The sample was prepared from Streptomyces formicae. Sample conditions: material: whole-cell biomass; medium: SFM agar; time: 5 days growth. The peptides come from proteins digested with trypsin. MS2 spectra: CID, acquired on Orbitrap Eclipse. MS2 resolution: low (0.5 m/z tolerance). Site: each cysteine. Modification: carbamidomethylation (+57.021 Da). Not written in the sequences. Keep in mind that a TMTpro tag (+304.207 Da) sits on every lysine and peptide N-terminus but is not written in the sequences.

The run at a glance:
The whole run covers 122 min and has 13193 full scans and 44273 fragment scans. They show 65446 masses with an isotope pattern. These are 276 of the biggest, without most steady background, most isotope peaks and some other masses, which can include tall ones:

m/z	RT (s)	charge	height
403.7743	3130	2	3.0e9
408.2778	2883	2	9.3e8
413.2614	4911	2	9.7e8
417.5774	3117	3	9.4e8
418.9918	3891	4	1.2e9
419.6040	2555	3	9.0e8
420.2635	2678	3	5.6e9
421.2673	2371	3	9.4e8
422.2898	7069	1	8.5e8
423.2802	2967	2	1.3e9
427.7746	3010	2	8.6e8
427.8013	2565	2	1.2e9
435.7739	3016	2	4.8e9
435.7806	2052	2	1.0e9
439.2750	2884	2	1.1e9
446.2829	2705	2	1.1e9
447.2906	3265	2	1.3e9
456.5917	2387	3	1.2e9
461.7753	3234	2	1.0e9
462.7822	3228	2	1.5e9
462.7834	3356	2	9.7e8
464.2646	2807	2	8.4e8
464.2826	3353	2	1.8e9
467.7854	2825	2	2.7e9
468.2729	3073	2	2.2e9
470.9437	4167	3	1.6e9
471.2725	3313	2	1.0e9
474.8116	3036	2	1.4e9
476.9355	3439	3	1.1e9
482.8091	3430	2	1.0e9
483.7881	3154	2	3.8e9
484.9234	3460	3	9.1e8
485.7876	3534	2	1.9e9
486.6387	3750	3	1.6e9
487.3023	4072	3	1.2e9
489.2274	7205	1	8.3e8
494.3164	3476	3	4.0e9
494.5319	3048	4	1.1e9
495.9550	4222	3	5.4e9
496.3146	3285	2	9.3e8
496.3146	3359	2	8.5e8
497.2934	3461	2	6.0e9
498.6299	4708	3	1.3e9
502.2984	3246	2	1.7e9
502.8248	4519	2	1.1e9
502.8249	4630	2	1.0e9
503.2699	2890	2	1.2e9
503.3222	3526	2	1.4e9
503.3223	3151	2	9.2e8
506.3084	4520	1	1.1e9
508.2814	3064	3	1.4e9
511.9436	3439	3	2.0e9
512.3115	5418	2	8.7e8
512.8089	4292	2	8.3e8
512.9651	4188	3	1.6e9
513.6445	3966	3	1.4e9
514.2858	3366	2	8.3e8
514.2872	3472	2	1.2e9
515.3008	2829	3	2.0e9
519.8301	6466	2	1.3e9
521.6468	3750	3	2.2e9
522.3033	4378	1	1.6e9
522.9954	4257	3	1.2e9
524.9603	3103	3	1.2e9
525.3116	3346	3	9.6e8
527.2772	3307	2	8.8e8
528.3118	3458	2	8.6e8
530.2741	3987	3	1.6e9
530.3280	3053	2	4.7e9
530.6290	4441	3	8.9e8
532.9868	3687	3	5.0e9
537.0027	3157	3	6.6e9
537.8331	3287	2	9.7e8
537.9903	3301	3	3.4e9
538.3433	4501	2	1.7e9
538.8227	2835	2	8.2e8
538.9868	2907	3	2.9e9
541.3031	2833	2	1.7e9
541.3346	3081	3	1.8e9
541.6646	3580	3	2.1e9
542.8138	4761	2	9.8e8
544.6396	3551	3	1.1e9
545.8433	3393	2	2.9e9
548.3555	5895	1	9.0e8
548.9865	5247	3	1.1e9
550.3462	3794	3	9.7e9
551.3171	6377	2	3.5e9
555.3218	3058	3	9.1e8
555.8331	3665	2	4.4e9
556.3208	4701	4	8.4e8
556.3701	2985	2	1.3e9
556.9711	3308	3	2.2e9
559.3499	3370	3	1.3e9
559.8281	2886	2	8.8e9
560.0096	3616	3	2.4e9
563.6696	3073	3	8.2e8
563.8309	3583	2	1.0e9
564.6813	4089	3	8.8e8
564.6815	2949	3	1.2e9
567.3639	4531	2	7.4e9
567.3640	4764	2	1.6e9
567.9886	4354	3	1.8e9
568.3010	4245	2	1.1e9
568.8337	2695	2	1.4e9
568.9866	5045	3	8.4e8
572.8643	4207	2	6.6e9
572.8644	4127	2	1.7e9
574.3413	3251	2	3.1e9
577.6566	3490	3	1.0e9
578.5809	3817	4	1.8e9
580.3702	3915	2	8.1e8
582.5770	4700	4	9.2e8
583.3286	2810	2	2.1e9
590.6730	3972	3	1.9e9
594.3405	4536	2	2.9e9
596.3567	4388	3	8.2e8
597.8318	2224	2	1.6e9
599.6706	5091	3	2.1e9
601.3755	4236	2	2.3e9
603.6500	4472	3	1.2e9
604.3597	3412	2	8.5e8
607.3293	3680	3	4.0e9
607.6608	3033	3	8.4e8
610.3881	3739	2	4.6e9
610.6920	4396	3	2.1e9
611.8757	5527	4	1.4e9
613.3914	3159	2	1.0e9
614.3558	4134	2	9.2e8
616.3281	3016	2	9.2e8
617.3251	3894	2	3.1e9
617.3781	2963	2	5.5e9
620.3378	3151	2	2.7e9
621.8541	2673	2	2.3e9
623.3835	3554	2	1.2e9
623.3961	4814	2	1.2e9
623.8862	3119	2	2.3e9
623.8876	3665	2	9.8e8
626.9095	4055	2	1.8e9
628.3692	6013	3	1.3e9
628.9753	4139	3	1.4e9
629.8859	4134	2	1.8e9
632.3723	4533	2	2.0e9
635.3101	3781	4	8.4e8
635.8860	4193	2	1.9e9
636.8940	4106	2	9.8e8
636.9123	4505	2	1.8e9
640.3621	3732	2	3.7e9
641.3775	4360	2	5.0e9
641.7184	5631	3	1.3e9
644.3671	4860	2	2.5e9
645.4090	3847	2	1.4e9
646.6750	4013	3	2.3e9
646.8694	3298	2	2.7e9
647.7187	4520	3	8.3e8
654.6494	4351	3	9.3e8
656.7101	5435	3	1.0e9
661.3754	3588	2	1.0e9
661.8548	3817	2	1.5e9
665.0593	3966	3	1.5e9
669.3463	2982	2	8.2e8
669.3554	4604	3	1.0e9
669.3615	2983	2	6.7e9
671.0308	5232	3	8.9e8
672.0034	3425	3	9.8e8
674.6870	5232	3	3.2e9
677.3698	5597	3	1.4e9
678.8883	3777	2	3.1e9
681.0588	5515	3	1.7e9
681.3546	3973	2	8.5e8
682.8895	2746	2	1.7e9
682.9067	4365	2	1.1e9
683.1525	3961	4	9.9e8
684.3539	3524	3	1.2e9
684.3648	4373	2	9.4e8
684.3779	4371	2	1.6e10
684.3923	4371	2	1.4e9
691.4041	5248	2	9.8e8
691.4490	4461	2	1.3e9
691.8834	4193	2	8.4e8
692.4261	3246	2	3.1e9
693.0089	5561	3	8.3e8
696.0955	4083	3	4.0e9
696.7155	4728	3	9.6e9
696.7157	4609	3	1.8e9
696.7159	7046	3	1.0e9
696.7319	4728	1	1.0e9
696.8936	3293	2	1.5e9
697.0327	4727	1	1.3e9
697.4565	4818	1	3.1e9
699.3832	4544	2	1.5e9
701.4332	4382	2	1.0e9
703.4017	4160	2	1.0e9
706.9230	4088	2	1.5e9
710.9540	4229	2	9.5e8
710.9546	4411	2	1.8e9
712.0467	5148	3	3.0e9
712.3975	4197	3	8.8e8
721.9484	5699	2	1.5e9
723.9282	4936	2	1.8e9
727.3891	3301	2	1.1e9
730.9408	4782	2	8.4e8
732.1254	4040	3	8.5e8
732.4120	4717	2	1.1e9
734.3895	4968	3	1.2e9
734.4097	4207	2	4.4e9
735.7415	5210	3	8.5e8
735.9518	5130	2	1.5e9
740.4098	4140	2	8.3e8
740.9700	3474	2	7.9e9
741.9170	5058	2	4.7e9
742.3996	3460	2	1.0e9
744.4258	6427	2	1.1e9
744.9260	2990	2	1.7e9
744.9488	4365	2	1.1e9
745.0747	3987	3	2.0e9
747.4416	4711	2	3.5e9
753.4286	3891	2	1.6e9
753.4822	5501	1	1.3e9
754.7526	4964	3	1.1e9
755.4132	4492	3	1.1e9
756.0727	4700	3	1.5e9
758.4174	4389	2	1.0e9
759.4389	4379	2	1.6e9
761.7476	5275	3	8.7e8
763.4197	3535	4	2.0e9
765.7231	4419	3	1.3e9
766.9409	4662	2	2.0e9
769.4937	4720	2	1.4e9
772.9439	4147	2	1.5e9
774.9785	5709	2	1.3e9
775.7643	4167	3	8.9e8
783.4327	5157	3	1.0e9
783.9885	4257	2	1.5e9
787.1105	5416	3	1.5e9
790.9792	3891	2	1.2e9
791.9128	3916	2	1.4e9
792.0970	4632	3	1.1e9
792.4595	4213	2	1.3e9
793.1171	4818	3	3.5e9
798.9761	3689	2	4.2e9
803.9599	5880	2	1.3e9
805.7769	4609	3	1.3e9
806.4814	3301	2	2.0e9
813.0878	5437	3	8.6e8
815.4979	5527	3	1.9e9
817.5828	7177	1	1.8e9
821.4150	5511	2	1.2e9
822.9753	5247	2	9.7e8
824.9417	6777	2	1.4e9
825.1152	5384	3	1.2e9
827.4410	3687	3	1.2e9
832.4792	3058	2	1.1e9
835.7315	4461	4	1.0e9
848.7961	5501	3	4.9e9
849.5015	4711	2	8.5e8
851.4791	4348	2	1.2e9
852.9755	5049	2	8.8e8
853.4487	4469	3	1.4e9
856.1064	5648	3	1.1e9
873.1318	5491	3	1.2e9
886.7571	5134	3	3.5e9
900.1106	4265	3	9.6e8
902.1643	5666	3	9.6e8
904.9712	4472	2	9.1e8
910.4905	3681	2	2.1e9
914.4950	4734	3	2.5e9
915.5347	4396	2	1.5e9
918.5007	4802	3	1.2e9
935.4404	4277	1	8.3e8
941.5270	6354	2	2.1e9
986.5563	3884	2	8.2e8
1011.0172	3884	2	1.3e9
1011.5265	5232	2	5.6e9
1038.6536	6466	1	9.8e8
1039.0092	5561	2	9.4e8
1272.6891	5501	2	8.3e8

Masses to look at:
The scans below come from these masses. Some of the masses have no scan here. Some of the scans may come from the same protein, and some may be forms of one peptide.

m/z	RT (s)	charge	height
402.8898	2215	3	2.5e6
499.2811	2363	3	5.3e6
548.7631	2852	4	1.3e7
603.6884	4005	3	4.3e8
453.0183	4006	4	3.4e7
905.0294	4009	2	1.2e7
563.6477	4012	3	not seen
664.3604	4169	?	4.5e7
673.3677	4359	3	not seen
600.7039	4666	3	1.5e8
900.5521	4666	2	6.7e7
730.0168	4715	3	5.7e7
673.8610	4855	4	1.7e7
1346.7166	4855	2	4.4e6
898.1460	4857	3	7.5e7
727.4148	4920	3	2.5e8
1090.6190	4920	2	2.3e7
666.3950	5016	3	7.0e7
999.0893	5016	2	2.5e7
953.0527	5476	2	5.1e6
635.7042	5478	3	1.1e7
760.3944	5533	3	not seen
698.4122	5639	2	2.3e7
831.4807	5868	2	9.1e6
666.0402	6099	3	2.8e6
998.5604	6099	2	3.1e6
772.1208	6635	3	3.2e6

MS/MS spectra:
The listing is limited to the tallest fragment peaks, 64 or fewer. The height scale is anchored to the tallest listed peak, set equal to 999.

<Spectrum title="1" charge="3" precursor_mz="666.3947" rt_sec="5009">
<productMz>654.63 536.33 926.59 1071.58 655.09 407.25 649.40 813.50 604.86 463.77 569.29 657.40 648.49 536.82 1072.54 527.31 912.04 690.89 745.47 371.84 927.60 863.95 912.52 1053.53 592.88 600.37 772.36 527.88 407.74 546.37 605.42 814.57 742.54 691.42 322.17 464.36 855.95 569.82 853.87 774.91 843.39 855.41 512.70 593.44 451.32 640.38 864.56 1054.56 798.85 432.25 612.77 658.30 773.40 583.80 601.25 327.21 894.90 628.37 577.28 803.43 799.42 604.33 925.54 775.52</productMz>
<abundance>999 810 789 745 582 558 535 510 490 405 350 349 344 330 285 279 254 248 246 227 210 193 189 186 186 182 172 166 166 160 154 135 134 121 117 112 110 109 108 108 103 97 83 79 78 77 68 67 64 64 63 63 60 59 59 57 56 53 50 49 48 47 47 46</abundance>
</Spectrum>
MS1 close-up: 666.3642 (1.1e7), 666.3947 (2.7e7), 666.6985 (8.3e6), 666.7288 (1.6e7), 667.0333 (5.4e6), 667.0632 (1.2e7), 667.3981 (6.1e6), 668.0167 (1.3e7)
Peak annotations: 512.70: b(8)++, 536.33: y(10)++, 546.37: b(3)+, 583.80: y(11)-H2O++, 592.88: y(11)++, 628.37: y(12)++, 742.54: b(5)+, 745.47: y(7)+, 798.85: b(14)++, 813.50: b(6)+, 814.57: b(6)+ iso1, 855.95: b(15)++, 912.04: b(16)++, 926.59: b(7)+, 927.60: b(7)+ iso1, 1071.58: y(10)+, 1072.54: y(10)+ iso1
Match: GIAPVALPTQGTDALIR (prob. 0.90)
Protein: Secreted trypsin-like serine protease (KY5_4673c, A0A291QDB6)

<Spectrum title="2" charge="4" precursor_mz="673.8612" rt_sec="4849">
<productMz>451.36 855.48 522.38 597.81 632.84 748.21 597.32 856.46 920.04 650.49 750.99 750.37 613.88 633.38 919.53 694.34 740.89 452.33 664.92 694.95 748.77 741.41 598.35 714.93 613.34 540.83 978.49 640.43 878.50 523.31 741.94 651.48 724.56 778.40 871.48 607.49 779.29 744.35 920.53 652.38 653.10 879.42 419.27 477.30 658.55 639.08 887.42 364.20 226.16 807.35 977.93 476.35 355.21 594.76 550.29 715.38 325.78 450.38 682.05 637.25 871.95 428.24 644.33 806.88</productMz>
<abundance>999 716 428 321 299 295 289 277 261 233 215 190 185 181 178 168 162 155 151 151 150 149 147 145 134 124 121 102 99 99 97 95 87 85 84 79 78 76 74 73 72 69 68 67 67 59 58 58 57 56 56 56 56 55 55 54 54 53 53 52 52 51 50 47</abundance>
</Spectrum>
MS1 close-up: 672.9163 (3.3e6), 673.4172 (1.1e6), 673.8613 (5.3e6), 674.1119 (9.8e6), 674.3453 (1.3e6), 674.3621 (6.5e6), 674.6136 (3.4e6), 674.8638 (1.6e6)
Peak annotations: 226.16: y(1)++, 325.78: y(3)++, 451.36: y(1)+, 452.33: y(1)+ iso1, 476.35: y(6)++, 477.30: b(2)+, 522.38: y(2)+, 523.31: y(2)+ iso1, 597.81: y(8)++, 632.84: b(9)++, 640.43: b(3)+, 650.49: y(3)+, 651.48: y(3)+ iso1, 714.93: y(10)++, 740.89: b(11)-H2O++, 750.37: y(11)++ or b(11)++, 778.40: b(12)++, 806.88: y(12)++, 855.48: b(5)+, 856.46: b(5)+ iso1, 919.53: y(14)++
Match: ATYSQPQIASFGWTEAQAK (prob. 0.99)
Protein: Dihydrolipoyl dehydrogenase (KY5_0322, A0A291Q0T0)

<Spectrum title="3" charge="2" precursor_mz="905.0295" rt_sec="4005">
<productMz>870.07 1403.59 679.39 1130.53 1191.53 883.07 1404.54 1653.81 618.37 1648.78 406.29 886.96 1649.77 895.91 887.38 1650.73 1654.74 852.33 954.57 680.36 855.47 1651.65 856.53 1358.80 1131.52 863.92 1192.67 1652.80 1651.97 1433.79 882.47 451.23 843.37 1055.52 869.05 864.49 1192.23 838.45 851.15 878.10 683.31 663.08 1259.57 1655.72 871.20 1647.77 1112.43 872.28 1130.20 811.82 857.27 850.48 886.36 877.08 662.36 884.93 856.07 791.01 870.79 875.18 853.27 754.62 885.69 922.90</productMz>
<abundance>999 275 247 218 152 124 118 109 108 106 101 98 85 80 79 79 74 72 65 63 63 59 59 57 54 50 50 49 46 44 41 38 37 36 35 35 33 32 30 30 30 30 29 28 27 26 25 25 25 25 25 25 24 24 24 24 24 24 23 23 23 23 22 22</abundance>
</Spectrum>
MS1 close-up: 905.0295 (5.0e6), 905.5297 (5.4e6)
Peak annotations: 451.23: y(1)+, 679.39: y(3)-H2O+, 683.31: b(4)+, 754.62: y(4)+, 855.47: b(6)+, 954.57: y(6)+, 1055.52: b(8)+, 1112.43: b(9)+, 1259.57: b(10)+, 1358.80: b(11)+, 1433.79: y(11)+
Match: AHGLGDTVGFVK (prob. 0.90)
Protein: Dihydrolipoyl dehydrogenase (KY5_0322, A0A291Q0T0)

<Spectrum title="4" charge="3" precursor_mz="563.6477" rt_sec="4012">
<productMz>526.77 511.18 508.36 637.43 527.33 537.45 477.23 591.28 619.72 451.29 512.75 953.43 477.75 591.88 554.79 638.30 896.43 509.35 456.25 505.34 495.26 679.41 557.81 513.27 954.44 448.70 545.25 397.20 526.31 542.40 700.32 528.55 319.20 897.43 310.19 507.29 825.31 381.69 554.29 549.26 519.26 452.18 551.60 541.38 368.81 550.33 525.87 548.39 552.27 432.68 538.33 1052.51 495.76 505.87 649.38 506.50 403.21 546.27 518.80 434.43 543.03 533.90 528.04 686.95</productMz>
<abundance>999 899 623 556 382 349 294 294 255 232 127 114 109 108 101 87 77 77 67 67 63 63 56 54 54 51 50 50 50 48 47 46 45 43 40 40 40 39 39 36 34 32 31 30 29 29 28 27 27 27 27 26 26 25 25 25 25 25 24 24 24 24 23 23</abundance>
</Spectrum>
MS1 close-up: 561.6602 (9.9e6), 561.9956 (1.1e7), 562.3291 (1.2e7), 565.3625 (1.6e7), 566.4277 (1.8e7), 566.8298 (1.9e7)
Peak annotations: 397.20: y(5)++, 448.70: b(5)++, 451.29: y(1)+, 452.18: y(1)+ iso1, 477.23: b(6)++, 508.36: y(2)+, 509.35: y(2)+ iso1, 512.75: y(7)++, 526.77: b(7)++, 591.28: b(8)++, 619.72: b(9)++, 637.43: y(3)+, 638.30: y(3)+ iso1, 825.31: b(4)+, 896.43: b(5)+, 897.43: b(5)+ iso1, 953.43: b(6)+, 954.44: b(6)+ iso1, 1052.51: b(7)+
Match: VNFCAGVEGK (prob. 0.99)
Protein: Secreted trypsin-like serine protease (KY5_4673c, A0A291QDB6)

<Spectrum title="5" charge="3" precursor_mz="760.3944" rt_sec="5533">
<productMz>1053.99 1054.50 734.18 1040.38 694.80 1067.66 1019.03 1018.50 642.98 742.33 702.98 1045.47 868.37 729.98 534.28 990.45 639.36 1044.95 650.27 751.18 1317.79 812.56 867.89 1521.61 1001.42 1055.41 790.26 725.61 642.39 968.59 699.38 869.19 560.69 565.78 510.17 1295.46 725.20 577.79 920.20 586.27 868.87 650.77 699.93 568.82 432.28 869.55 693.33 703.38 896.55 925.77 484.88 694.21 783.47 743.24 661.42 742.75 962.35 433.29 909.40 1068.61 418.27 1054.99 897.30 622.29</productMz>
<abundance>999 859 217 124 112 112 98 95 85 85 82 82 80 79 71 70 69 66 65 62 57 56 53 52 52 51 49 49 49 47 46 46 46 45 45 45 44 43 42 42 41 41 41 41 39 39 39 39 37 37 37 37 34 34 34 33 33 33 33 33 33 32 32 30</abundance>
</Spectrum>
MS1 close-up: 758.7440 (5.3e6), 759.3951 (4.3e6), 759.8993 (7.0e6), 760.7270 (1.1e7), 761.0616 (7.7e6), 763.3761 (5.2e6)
Peak annotations: 586.27: b(3)+, 699.38: b(4)+, 790.26: y(9)+, 812.56: b(5)+, 962.35: y(11)+, 968.59: b(7)+, 1019.03: b(18)++, 1045.47: b(19)-H2O++ or b(19)-NH3++, 1053.99: b(19)++, 1067.66: b(8)+, 1068.61: b(8)+ iso1, 1317.79: b(10)+
Match: APILIGVVSYGDGCGSQGAPG (prob. 0.90)
Protein: Secreted trypsin-like serine protease (KY5_4673c, A0A291QDB6)

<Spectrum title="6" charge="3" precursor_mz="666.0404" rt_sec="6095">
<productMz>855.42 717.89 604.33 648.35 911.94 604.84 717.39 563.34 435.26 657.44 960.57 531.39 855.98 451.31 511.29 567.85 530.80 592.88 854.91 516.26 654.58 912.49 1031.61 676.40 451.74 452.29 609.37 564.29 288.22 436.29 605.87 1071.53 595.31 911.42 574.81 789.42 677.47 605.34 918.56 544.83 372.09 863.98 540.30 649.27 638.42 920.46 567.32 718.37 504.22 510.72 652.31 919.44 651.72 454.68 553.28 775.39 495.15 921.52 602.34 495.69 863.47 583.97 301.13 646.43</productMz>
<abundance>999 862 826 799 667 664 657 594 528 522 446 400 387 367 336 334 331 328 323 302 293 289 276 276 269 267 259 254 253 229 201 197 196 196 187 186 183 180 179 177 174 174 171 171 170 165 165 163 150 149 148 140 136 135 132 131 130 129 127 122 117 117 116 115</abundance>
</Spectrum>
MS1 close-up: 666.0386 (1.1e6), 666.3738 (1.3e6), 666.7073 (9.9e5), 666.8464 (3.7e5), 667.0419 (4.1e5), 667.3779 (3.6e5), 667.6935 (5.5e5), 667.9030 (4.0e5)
Peak annotations: 288.22: y(2)+, 435.26: y(3)+, 495.15: y(8)++ or b(8)-H2O++, 504.22: b(8)++, 530.80: b(9)-H2O++, 563.34: y(4)+, 564.29: y(4)+ iso1, 574.81: y(10)++, 604.33: b(10)++, 676.40: y(5)+, 717.89: b(12)++, 789.42: y(6)+, 855.42: b(14)++, 911.94: b(15)++, 918.56: y(7)+, 920.46: b(7)+
Match: GALDSTASAELLQFLR (prob. 0.90)
Protein: Methionine ABC transporter ATP-binding protein (KY5_0644, A0A291Q248)

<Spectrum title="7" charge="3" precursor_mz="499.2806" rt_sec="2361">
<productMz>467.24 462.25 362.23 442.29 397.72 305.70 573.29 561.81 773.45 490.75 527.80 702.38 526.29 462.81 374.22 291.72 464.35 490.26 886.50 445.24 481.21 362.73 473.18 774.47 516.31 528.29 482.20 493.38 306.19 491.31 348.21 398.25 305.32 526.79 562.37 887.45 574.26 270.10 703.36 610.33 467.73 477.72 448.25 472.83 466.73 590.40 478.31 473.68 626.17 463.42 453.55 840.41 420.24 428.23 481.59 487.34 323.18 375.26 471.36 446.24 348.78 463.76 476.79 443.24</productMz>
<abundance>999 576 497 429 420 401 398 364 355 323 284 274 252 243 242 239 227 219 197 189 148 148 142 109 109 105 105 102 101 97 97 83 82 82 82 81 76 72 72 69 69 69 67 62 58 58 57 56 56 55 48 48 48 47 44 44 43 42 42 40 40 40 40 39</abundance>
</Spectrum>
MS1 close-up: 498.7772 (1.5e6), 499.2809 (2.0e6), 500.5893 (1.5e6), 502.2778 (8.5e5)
Peak annotations: 305.70: b(3)++, 362.23: b(4)++, 374.22: y(4)+, 375.26: y(4)+ iso1, 397.72: b(5)++, 428.23: y(5)-NH3+, 442.29: b(1)+, 443.24: b(1)+ iso1, 445.24: y(5)+, 446.24: y(5)+ iso1, 462.25: b(6)++, 490.75: b(7)++, 493.38: prec-H2O+++, 516.31: y(6)+, 526.29: b(8)++, 527.80: y(12)++, 561.81: b(9)++, 573.29: y(7)+, 574.26: y(7)+ iso1, 590.40: b(10)++, 610.33: b(3)+, 702.38: y(8)+, 703.36: y(8)+ iso1, 773.45: y(9)+, 774.47: y(9)+ iso1, 886.50: y(10)+, 887.45: y(10)+ iso1
Match: HPAIAEGAAGAAR (prob. 0.99)
Protein: 8-amino-7-oxononanoate synthase (KY5_0381c, A0A291Q0Z3)

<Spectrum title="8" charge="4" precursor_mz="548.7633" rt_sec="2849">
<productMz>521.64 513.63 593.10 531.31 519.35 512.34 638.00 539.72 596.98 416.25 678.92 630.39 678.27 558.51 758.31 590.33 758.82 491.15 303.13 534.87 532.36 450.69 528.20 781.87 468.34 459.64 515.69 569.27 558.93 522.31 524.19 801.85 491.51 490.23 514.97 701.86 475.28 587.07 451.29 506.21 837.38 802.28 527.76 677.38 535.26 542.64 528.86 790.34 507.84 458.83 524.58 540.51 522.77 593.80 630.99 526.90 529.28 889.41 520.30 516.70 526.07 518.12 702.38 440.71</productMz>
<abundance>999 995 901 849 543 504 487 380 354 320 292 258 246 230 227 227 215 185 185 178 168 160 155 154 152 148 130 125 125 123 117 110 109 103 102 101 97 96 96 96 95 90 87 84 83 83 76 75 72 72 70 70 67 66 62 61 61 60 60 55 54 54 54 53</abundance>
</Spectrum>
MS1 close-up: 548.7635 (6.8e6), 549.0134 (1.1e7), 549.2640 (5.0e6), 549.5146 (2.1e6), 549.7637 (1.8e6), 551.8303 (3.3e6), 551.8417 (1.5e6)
Peak annotations: 303.13: y(3)+, 416.25: y(4)+, 459.64: y(8)++, 519.35: b(2)+, 520.30: b(2)+ iso1, 521.64: b(10)+++, 528.20: y(9)++, 531.31: y(5)+, 532.36: y(5)+ iso1, 569.27: b(7)++, 590.33: b(3)+, 593.10: b(12)+++, 596.98: y(10)++, 630.39: y(6)+, 638.00: b(8)++, 677.38: b(4)+, 678.27: y(11)++, 701.86: b(9)++, 758.31: y(12)++, 781.87: b(10)++, 790.34: y(7)+, 801.85: y(13)++, 837.38: b(5)+ or y(14)++
Match: VDASCYHHQCVDLAGR (prob. 0.99)
Protein: Uncharacterized protein (KY5_2592, A0A291Q758)

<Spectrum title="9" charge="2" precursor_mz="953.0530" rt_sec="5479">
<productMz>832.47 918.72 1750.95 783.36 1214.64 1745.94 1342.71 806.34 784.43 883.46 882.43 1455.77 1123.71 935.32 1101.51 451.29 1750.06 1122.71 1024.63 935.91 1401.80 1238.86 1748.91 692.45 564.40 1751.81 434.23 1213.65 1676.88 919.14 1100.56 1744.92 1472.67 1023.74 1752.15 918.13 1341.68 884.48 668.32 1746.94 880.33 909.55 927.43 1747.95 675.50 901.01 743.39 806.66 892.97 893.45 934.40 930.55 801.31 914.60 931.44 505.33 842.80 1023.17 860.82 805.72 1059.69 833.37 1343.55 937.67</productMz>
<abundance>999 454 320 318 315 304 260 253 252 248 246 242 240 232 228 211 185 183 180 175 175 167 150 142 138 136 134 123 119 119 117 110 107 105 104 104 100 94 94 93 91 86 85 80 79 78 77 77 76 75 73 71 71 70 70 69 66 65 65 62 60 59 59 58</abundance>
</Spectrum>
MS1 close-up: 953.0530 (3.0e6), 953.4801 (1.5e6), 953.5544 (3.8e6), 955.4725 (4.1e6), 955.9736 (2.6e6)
Peak annotations: 434.23: b(1)+, 451.29: y(1)+, 505.33: b(2)+, 564.40: y(2)+, 668.32: b(3)+, 675.50: y(3)-NH3+, 692.45: y(3)+, 783.36: b(4)+, 805.72: y(4)+, 882.43: b(5)+, 1023.74: y(6)+, 1100.56: b(7)+, 1122.71: y(7)+, 1213.65: b(8)+, 1341.68: b(9)+
Match: EAYDVAFLQLK (prob. 0.99)
Protein: Secreted trypsin-like serine protease (KY5_4673c, A0A291QDB6)

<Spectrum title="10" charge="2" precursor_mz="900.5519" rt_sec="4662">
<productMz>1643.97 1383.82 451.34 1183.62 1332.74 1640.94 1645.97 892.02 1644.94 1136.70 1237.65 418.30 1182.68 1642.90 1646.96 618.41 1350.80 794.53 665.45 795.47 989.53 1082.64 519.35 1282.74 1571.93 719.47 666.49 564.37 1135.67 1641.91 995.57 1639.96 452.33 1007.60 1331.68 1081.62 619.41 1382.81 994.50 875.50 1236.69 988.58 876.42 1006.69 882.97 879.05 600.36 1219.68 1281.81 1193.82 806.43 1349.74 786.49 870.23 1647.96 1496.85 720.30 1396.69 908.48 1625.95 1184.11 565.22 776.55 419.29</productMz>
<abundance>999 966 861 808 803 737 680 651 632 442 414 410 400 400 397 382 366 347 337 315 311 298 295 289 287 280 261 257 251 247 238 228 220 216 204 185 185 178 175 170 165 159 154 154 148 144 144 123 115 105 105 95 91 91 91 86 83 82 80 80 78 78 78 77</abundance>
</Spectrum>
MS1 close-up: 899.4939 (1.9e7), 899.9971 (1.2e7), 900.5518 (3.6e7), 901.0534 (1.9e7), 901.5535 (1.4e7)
Peak annotations: 418.30: b(1)+, 419.29: b(1)+ iso1, 451.34: y(1)+, 452.33: y(1)+ iso1, 519.35: b(2)+, 564.37: y(2)+, 565.22: y(2)+ iso1, 600.36: b(3)-H2O+, 618.41: b(3)+, 619.41: b(3)+ iso1, 665.45: y(3)+, 719.47: b(4)+, 720.30: b(4)+ iso1, 776.55: y(4)-H2O+, 794.53: y(4)+, 806.43: b(5)+, 875.50: b(6)-H2O+, 892.02: prec-H2O++, 988.58: b(7)-H2O+, 994.50: y(6)+, 1006.69: b(7)+, 1081.62: y(7)+, 1135.67: b(8)+, 1182.68: y(8)+, 1236.69: b(9)+, 1281.81: y(9)+, 1331.68: b(10)-H2O+, 1349.74: b(10)+, 1382.81: y(10)+
Match: LTVTSSIETIK (prob. 0.99)
Protein: UPF0336 protein KY5_4769 (KY5_4769, A0A291QE55)

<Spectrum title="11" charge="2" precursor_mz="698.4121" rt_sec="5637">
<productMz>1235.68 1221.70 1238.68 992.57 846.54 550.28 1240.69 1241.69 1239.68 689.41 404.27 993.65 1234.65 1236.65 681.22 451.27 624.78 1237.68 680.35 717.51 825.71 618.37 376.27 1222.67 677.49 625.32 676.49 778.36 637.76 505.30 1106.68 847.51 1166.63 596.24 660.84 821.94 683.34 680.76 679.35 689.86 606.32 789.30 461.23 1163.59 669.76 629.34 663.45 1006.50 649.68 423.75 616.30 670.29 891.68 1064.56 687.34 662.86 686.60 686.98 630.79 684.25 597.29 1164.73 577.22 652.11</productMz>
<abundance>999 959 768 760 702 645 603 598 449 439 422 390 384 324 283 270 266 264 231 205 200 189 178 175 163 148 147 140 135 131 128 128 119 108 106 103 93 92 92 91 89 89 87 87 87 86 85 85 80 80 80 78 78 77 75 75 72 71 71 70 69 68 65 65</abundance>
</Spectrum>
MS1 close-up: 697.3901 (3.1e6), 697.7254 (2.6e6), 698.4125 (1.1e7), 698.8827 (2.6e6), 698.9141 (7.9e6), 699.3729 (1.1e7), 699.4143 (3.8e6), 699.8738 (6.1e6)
Peak annotations: 376.27: a(1)+, 404.27: b(1)+, 505.30: b(2)+, 550.28: y(4)+, 618.37: b(3)+, 679.35: y(5)+, 689.41: prec-H2O++, 717.51: b(4)+, 778.36: y(6)+, 846.54: b(5)+, 847.51: b(5)+ iso1, 891.68: y(7)+, 992.57: y(8)+, 1106.68: b(7)+, 1221.70: b(8)+, 1222.67: b(8)+ iso1
Match: VTIVEFLDR (prob. 0.99)
Protein: Dihydrolipoyl dehydrogenase (KY5_0322, A0A291Q0T0)

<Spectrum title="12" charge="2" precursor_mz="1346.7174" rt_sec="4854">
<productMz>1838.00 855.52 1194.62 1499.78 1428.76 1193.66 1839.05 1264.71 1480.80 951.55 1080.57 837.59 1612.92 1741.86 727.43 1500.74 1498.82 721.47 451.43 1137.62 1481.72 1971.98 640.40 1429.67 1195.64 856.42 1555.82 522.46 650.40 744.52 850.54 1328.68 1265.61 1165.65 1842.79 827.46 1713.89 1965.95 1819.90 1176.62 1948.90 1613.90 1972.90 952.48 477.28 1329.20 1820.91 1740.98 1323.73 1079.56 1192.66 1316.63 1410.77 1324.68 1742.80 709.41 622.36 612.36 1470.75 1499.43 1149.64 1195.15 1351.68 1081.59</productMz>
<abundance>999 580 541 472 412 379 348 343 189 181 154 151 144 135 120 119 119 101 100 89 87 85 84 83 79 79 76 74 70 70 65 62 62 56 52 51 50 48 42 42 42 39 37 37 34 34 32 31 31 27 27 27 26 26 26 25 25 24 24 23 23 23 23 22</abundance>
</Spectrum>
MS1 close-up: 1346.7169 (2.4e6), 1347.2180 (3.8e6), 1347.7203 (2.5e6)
The same neutral mass as scan 2, in a different charge state and at about the same time. Shared peaks include that scan's b(2)+, b(3)+, b(5)+, y(1)+, y(2)+ and y(3)+.
Peak annotations: 451.43: y(1)+, 477.28: b(2)+, 522.46: y(2)+, 612.36: a(3)+, 622.36: b(3)-H2O+, 640.40: b(3)+, 650.40: y(3)+, 709.41: b(4)-H2O+, 721.47: y(4)+, 727.43: b(4)+, 827.46: a(5)+, 837.59: b(5)-H2O+, 850.54: y(5)+, 855.52: b(5)+, 856.42: b(5)+ iso1, 951.55: y(6)+, 952.48: b(6)+, 1080.57: b(7)+, 1081.59: b(7)+ iso1, 1137.62: y(7)+, 1165.65: a(8)+, 1193.66: b(8)+, 1194.62: y(8)+, 1264.71: b(9)+, 1265.61: b(9)+ iso1, 1351.68: b(10)+, 1410.77: y(10)-H2O+, 1428.76: y(10)+, 1429.67: y(10)+ iso1, 1470.75: a(11)+, 1480.80: b(11)-H2O+, 1481.72: b(11)-H2O+ iso1, 1498.82: b(11)+, 1499.78: y(11)+, 1500.74: y(11)+ iso1, 1555.82: b(12)+, 1612.92: y(12)+, 1613.90: y(12)+ iso1, 1713.89: a(13)+, 1740.98: y(13)+, 1741.86: b(13)+, 1742.80: b(13)+ iso1, 1819.90: y(14)-H2O+, 1838.00: y(14)+, 1839.05: y(14)+ iso1, 1965.95: y(15)+, 1971.98: b(15)+, 1972.90: b(15)+ iso1
Match: ATYSQPQIASFGWTEAQAK (prob. 0.99)
Protein: Dihydrolipoyl dehydrogenase (KY5_0322, A0A291Q0T0)

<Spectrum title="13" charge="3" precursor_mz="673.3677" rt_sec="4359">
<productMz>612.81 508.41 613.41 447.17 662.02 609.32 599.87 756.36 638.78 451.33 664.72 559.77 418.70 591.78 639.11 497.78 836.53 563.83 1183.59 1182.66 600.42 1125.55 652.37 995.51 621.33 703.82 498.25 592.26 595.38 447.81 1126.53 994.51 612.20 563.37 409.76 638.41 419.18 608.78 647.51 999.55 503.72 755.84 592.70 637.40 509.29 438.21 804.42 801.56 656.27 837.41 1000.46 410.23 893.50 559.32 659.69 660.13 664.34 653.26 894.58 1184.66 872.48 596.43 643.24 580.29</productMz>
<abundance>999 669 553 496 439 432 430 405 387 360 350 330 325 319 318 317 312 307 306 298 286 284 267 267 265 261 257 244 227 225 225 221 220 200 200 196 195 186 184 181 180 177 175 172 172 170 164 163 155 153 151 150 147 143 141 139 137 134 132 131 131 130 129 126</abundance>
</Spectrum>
Peak annotations: 447.17: y(7)++, 451.33: y(1)+, 508.41: y(2)+, 509.29: y(2)+ iso1, 563.37: b(7)++, 591.78: b(8)++, 595.38: y(3)+, 652.37: y(4)+, 653.26: y(4)+ iso1, 756.36: b(12)++, 836.53: y(6)+, 837.41: y(6)+ iso1, 893.50: y(7)+, 994.51: b(6)+, 1125.55: b(7)+, 1126.53: b(7)+ iso1, 1182.66: b(8)+
Match: QEFTAIMGPSGSGK (prob. 0.99)
Protein: Methionine ABC transporter ATP-binding protein (KY5_0644, A0A291Q248)

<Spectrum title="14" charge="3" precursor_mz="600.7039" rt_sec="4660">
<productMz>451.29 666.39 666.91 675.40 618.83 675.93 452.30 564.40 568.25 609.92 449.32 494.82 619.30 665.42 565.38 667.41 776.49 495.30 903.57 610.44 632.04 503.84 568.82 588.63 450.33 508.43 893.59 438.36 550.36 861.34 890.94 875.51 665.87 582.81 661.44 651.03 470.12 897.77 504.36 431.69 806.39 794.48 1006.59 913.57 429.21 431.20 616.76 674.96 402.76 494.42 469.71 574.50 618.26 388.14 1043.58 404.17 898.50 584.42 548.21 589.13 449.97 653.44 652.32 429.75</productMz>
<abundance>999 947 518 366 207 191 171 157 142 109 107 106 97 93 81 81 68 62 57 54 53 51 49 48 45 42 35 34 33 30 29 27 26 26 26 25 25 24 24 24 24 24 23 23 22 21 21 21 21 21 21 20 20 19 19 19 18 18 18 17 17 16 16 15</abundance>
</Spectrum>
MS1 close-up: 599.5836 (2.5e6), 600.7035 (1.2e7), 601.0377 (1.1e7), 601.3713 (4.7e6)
The same neutral mass as scan 10, in a different charge state and at about the same time. Recurring here: scan 10's b(5)+, b(7)+, y(1)+, y(2)+, y(3)+ and y(4)+.
Peak annotations: 451.29: y(1)+, 452.30: y(1)+ iso1, 494.82: b(7)-H2O++, 503.84: b(7)++, 564.40: y(2)+, 568.25: b(8)++, 609.92: b(9)-H2O++, 618.83: b(9)++, 665.42: y(3)+, 666.39: b(10)-H2O++, 675.40: b(10)++, 776.49: y(4)-H2O+, 794.48: y(4)+, 806.39: b(5)+, 893.59: b(6)+, 1006.59: b(7)+
Match: LTVTSSIETIK (prob. 0.99)
Protein: UPF0336 protein KY5_4769 (KY5_4769, A0A291QE55)

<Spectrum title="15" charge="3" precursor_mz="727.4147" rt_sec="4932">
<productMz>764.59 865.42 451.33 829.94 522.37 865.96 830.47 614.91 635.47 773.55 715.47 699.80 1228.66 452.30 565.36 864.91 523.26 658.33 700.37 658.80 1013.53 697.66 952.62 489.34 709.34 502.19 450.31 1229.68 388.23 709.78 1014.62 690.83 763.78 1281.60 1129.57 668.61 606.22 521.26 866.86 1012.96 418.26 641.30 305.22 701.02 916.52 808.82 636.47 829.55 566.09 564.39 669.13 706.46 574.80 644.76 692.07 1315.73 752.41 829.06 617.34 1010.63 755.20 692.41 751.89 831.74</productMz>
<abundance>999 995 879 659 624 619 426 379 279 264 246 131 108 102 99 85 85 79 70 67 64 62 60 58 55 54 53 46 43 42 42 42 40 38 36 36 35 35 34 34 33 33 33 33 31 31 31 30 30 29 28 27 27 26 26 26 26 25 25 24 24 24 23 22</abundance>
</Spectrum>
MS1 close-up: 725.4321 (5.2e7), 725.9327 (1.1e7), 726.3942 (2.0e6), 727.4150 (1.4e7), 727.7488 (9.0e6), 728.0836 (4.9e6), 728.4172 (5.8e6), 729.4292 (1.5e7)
Peak annotations: 418.26: b(1)+, 451.33: y(1)+, 452.30: y(1)+ iso1, 489.34: b(2)+, 522.37: y(2)+, 523.26: y(2)+ iso1, 565.36: b(8)++, 614.91: b(9)++, 635.47: y(3)+, 636.47: y(3)+ iso1, 658.33: b(10)++, 699.80: b(11)-H2O++, 764.59: y(4)+, 773.55: b(12)++, 829.94: b(13)++, 865.96: b(14)++, 952.62: y(6)+, 1129.57: b(8)+, 1228.66: b(9)+, 1229.68: b(9)+ iso1, 1315.73: b(10)+
Match: IAPLEDADVSTELAK (prob. 0.98)
Protein: Dihydrolipoyl dehydrogenase (KY5_0322, A0A291Q0T0)

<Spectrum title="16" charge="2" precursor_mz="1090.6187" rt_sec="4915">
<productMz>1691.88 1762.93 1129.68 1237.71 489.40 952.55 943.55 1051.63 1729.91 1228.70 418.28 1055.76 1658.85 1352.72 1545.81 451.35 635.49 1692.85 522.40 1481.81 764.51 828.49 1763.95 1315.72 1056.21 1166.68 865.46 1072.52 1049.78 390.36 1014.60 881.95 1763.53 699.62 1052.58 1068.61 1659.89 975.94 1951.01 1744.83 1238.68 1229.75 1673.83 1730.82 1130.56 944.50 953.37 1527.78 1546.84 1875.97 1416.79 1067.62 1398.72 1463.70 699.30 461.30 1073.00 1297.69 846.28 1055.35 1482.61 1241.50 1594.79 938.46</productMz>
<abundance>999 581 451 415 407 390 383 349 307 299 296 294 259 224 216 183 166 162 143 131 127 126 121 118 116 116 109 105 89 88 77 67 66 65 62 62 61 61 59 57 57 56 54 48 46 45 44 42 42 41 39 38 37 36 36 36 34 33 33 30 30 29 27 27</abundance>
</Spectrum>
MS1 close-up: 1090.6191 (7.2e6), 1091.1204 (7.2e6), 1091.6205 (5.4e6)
Same neutral mass as scan 15, in a different charge state and at about the same time. The peaks in common include scan 15's b(8)+, b(9)+, b(10)+, y(1)+, y(2)+, y(3)+, y(4)+ and y(6)+.
Peak annotations: 390.36: a(1)+, 418.28: b(1)+, 451.35: y(1)+, 461.30: a(2)+, 489.40: b(2)+, 522.40: y(2)+, 635.49: y(3)+, 699.62: b(4)+, 764.51: y(4)+, 828.49: b(5)+, 865.46: y(5)+, 881.95: y(14)++, 943.55: b(6)+, 944.50: b(6)+ iso1, 952.55: y(6)+, 953.37: y(6)+ iso1, 1014.60: b(7)+, 1051.63: y(7)+, 1052.58: y(7)+ iso1, 1129.68: b(8)+, 1130.56: b(8)+ iso1, 1166.68: y(8)+, 1228.70: b(9)+, 1229.75: b(9)+ iso1, 1237.71: y(9)+, 1238.68: y(9)+ iso1, 1297.69: b(10)-H2O+, 1315.72: b(10)+, 1352.72: y(10)+, 1398.72: b(11)-H2O+, 1416.79: b(11)+, 1463.70: y(11)-H2O+, 1481.81: y(11)+, 1482.61: y(11)+ iso1, 1527.78: b(12)-H2O+, 1545.81: b(12)+, 1546.84: b(12)+ iso1, 1594.79: y(12)+, 1658.85: b(13)+, 1659.89: b(13)+ iso1, 1673.83: y(13)-H2O+, 1691.88: y(13)+, 1692.85: y(13)+ iso1, 1729.91: b(14)+, 1730.82: b(14)+ iso1, 1744.83: y(14)-H2O+, 1762.93: y(14)+
Match: IAPLEDADVSTELAK (prob. 0.99)
Protein: Dihydrolipoyl dehydrogenase (KY5_0322, A0A291Q0T0)

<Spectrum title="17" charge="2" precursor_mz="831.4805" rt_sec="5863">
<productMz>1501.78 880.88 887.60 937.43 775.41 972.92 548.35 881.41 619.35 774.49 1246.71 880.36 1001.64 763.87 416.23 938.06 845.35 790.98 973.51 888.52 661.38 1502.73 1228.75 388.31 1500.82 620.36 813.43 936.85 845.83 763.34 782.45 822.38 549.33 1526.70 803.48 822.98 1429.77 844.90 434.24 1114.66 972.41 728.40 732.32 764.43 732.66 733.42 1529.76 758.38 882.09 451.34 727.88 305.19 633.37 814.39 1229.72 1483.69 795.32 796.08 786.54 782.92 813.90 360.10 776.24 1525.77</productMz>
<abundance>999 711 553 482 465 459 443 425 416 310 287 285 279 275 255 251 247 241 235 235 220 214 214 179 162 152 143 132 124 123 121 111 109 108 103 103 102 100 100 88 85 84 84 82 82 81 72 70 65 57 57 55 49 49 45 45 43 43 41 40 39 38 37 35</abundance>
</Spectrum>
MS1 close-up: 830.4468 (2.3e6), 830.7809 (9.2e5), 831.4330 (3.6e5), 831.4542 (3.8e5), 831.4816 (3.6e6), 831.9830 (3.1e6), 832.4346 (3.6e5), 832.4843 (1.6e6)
Peak annotations: 388.31: y(7)++, 416.23: y(4)+, 434.24: b(1)+, 548.35: b(2)+, 549.33: b(2)+ iso1, 633.37: a(3)+, 661.38: b(3)+, 758.38: y(7)-NH3+, 774.49: b(4)+, 775.41: y(7)+, 776.24: y(7)+ iso1, 822.38: prec-H2O++, 887.60: b(5)+, 888.52: y(8)+, 1001.64: y(9)+, 1114.66: y(10)+, 1228.75: y(11)+, 1246.71: b(8)+
Match: ENILLPFDLAGR (prob. 0.99)
Protein: Methionine ABC transporter ATP-binding protein (KY5_0644, A0A291Q248)

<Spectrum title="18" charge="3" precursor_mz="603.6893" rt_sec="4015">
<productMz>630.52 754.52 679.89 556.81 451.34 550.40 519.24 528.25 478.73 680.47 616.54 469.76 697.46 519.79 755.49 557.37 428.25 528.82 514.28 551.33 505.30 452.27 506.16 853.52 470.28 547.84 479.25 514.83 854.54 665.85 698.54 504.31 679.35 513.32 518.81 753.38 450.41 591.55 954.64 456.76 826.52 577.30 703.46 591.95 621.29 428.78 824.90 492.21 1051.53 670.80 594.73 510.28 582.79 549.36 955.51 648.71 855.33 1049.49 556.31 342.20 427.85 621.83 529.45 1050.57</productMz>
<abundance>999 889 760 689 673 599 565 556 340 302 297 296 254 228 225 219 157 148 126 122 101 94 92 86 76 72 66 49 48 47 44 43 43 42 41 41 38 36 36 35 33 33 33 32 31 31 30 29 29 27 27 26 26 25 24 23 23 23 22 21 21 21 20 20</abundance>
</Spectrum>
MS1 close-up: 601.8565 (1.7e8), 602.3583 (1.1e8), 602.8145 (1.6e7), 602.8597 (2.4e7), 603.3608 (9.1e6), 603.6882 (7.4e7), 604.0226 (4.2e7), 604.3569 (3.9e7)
Same neutral mass as scan 3, at another charge and at about the same time. The peaks in common include scan 3's y(1)+, y(4)+ and y(6)+.
Peak annotations: 428.25: b(6)++, 451.34: y(1)+, 452.27: y(1)+ iso1, 469.76: b(7)-H2O++, 478.73: b(7)++, 513.32: b(2)+, 528.25: b(8)++, 550.40: y(2)+, 551.33: y(2)+ iso1, 556.81: b(9)++, 630.52: b(10)++, 679.89: b(11)++, 697.46: y(3)+, 698.54: y(3)+ iso1, 754.52: y(4)+, 755.49: y(4)+ iso1, 853.52: y(5)+, 854.54: y(5)+ iso1, 954.64: y(6)+, 955.51: y(6)+ iso1
Match: AHGLGDTVGFVK (prob. 0.99)
Protein: Dihydrolipoyl dehydrogenase (KY5_0322, A0A291Q0T0)

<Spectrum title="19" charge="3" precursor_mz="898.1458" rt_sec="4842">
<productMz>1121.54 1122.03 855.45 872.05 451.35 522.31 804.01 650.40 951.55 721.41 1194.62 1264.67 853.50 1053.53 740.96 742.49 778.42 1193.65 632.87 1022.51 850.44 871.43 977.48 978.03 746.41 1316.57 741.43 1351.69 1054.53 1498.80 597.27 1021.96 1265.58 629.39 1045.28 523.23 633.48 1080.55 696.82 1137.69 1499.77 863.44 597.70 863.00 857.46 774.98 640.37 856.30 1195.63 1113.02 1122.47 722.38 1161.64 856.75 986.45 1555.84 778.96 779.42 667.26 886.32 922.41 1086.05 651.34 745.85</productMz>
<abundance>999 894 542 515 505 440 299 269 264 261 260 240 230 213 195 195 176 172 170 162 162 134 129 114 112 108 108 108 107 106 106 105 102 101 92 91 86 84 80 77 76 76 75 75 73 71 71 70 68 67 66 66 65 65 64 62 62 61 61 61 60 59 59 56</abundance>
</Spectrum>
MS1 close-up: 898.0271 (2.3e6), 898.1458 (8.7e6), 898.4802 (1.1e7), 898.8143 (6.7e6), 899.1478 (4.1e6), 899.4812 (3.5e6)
Same neutral mass as scan 2, at another charge and at about the same time. The peaks in common include scan 2's b(3)+, b(5)+, b(9)++, b(12)++, y(1)+, y(2)+ and y(3)+.
Peak annotations: 451.35: y(1)+, 522.31: y(2)+, 523.23: y(2)+ iso1, 632.87: b(9)++, 640.37: b(3)+, 650.40: y(3)+, 651.34: y(3)+ iso1, 667.26: b(10)-H2O++, 721.41: y(4)+, 722.38: y(4)+ iso1, 740.96: b(11)-H2O++, 778.42: b(12)++, 850.44: y(5)+, 855.45: b(5)+, 856.30: b(5)+ iso1, 871.43: b(13)++ or y(13)++, 922.41: b(14)++, 951.55: y(6)+, 977.48: b(15)-H2O++, 986.45: b(15)++, 1021.96: b(16)++, 1080.55: b(7)+, 1086.05: b(17)++, 1121.54: b(18)++, 1137.69: y(7)+, 1193.65: b(8)+, 1194.62: y(8)+, 1195.63: y(8)+ iso1, 1264.67: b(9)+, 1265.58: b(9)+ iso1, 1351.69: b(10)+, 1498.80: b(11)+, 1555.84: b(12)+
Match: ATYSQPQIASFGWTEAQAK (prob. 0.99)
Protein: Dihydrolipoyl dehydrogenase (KY5_0322, A0A291Q0T0)

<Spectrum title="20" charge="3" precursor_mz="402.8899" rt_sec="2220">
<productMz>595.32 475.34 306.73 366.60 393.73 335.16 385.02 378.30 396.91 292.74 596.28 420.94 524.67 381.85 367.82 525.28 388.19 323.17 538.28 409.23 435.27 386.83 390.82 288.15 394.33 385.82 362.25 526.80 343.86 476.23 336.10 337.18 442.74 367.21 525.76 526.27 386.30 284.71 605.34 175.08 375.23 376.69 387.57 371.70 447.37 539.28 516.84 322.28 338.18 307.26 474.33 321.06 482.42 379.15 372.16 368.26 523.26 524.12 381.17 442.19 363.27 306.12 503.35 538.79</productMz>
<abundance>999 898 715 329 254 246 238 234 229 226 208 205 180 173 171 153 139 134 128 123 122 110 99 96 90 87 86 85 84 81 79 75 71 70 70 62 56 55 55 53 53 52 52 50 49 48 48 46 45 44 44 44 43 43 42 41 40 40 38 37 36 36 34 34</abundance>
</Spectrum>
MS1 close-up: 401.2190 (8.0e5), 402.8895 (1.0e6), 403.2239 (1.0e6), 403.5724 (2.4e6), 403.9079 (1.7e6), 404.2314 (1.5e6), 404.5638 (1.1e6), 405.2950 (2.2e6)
Peak annotations: 175.08: y(1)+, 306.73: b(3)++, 335.16: b(4)++, 362.25: b(1)+, 366.60: y(6)++, 409.23: y(3)+, 435.27: b(6)++, 447.37: a(2)+, 475.34: b(2)+, 476.23: b(2)+ iso1, 538.28: y(4)+, 595.32: y(5)+, 596.28: y(5)+ iso1
Match: GLHGEAYR (prob. 0.99)
Protein: Trehalose-6-phosphate phosphatase (KY5_7210, A0A291QKY6)

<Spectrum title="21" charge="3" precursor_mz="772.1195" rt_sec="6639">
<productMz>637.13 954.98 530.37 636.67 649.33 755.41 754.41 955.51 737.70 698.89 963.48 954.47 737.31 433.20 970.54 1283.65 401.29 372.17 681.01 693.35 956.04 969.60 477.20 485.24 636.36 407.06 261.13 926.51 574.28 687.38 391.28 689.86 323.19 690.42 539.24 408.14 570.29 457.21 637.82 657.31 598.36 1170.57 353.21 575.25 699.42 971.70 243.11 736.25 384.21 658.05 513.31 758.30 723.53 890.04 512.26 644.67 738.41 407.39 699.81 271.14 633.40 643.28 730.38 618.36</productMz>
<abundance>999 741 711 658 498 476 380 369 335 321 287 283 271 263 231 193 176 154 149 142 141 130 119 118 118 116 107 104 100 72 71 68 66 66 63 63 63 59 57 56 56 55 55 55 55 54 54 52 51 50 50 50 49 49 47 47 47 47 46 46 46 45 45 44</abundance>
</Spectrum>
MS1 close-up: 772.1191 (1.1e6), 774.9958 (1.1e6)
Peak annotations: -
Match: no confident match

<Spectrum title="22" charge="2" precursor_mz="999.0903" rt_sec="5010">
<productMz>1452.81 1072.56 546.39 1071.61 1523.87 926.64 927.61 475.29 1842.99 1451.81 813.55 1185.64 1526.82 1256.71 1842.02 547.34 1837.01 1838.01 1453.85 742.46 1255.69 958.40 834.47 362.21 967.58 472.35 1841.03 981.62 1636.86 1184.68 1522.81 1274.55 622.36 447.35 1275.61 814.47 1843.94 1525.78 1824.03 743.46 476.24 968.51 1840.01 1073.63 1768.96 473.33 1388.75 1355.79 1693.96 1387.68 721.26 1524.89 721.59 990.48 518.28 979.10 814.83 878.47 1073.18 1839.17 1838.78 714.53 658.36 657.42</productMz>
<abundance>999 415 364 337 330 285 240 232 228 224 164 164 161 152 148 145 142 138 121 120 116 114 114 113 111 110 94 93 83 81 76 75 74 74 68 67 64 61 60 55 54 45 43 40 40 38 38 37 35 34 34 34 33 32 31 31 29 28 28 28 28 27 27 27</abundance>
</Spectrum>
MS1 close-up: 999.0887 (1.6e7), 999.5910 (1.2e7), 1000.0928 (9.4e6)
The same neutral mass as scan 1, at another charge and at about the same time. The peaks in common include that scan's b(3)+, b(5)+, b(6)+, b(7)+ and y(10)+.
Peak annotations: 362.21: b(1)+, 447.35: a(2)+, 472.35: y(4)+, 473.33: y(4)+ iso1, 475.29: b(2)+, 476.24: b(2)+ iso1, 518.28: a(3)+, 546.39: b(3)+, 547.34: b(3)+ iso1, 714.53: a(5)+, 742.46: b(5)+, 743.46: b(5)+ iso1, 813.55: b(6)+, 814.47: b(6)+ iso1, 926.64: b(7)+, 1071.61: y(10)+, 1184.68: y(11)+, 1255.69: y(12)+, 1451.81: y(14)+, 1522.81: y(15)+, 1525.78: b(13)+
Match: GIAPVALPTQGTDALIR (prob. 0.90)
Protein: Secreted trypsin-like serine protease (KY5_4673c, A0A291QDB6)

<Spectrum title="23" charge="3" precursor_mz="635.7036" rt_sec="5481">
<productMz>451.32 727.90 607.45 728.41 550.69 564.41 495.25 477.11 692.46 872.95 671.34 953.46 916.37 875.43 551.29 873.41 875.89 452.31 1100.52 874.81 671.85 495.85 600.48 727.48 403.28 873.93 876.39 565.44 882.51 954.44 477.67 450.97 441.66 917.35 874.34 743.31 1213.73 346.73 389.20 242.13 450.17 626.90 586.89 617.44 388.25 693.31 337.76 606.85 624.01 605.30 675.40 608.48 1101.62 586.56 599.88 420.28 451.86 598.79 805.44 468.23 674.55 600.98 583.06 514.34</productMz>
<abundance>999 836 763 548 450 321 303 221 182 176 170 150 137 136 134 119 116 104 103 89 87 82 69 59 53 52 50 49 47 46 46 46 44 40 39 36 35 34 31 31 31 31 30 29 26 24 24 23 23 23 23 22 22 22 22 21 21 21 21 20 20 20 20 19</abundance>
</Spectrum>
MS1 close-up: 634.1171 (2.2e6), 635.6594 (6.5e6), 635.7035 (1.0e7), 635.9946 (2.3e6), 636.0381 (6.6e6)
The same neutral mass as scan 9, at another charge and at about the same time. Recurring here: scan 9's b(5)+, b(7)+, b(8)+, y(1)+, y(2)+ and y(3)+.
Peak annotations: 346.73: y(3)++, 403.28: y(4)++, 451.32: y(1)+, 477.11: y(5)++ or b(6)++, 550.69: b(7)++, 564.41: y(2)+, 565.44: y(2)+ iso1, 607.45: b(8)++, 671.34: b(9)++, 675.40: y(3)-NH3+, 692.46: y(3)+, 693.31: y(3)+ iso1, 727.90: b(10)++, 882.51: b(5)+, 953.46: b(6)+, 954.44: b(6)+ iso1, 1100.52: b(7)+, 1101.62: b(7)+ iso1, 1213.73: b(8)+
Match: EAYDVAFLQLK (prob. 0.99)
Protein: Secreted trypsin-like serine protease (KY5_4673c, A0A291QDB6)

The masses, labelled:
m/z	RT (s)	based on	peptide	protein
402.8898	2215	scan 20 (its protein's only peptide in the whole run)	GLHGEAYR	Trehalose-6-phosphate phosphatase (A0A291QKY6) (rests on one peptide)
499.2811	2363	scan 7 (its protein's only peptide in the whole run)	HPAIAEGAAGAAR	8-amino-7-oxononanoate synthase (A0A291Q0Z3) (rests on one peptide)
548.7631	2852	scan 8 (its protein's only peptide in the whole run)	VDASCYHHQCVDLAGR	Uncharacterized protein (A0A291Q758) (rests on one peptide)
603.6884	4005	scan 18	AHGLGDTVGFVK	Dihydrolipoyl dehydrogenase (A0A291Q0T0)
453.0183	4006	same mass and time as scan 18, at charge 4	AHGLGDTVGFVK	Dihydrolipoyl dehydrogenase (A0A291Q0T0)
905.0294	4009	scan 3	AHGLGDTVGFVK	Dihydrolipoyl dehydrogenase (A0A291Q0T0)
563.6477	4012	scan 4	VNFCAGVEGK	Secreted trypsin-like serine protease (A0A291QDB6)
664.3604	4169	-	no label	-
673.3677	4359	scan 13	QEFTAIMGPSGSGK	Methionine ABC transporter ATP-binding protein (A0A291Q248)
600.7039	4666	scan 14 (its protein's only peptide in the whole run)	LTVTSSIETIK	UPF0336 protein KY5_4769 (A0A291QE55) (rests on one peptide)
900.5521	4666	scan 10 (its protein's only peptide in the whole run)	LTVTSSIETIK	UPF0336 protein KY5_4769 (A0A291QE55) (rests on one peptide)
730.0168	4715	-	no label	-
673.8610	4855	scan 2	ATYSQPQIASFGWTEAQAK	Dihydrolipoyl dehydrogenase (A0A291Q0T0)
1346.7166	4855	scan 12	ATYSQPQIASFGWTEAQAK	Dihydrolipoyl dehydrogenase (A0A291Q0T0)
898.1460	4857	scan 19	ATYSQPQIASFGWTEAQAK	Dihydrolipoyl dehydrogenase (A0A291Q0T0)
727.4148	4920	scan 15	IAPLEDADVSTELAK	Dihydrolipoyl dehydrogenase (A0A291Q0T0)
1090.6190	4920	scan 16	IAPLEDADVSTELAK	Dihydrolipoyl dehydrogenase (A0A291Q0T0)
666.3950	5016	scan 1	GIAPVALPTQGTDALIR	Secreted trypsin-like serine protease (A0A291QDB6)
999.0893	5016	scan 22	GIAPVALPTQGTDALIR	Secreted trypsin-like serine protease (A0A291QDB6)
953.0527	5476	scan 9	EAYDVAFLQLK	Secreted trypsin-like serine protease (A0A291QDB6)
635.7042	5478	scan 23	EAYDVAFLQLK	Secreted trypsin-like serine protease (A0A291QDB6)
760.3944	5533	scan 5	APILIGVVSYGDGCGSQGAPG	Secreted trypsin-like serine protease (A0A291QDB6)
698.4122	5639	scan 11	VTIVEFLDR	Dihydrolipoyl dehydrogenase (A0A291Q0T0)
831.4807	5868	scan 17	ENILLPFDLAGR	Methionine ABC transporter ATP-binding protein (A0A291Q248)
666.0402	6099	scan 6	GALDSTASAELLQFLR	Methionine ABC transporter ATP-binding protein (A0A291Q248)
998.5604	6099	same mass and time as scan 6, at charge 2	GALDSTASAELLQFLR	Methionine ABC transporter ATP-binding protein (A0A291Q248)
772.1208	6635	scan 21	no label	-

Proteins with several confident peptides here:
- Scans 1, 4, 5, 9, 22 and 23: 4 peptides of Secreted trypsin-like serine protease (KY5_4673c, A0A291QDB6). These scans cover residues 135-145, 150-166, 214-223 and 243-263 of its 293 residues.
- Scans 2, 3, 11, 12, 15, 16, 18 and 19: 4 peptides of Dihydrolipoyl dehydrogenase (KY5_0322, A0A291Q0T0). These scans cover residues 200-223, 351-369 and 388-399 of its 467 residues.
- Scans 6, 13 and 17: 3 peptides of Methionine ABC transporter ATP-binding protein (KY5_0644, A0A291Q248). These scans cover residues 37-50, 108-119 and 174-189 of its 247 residues.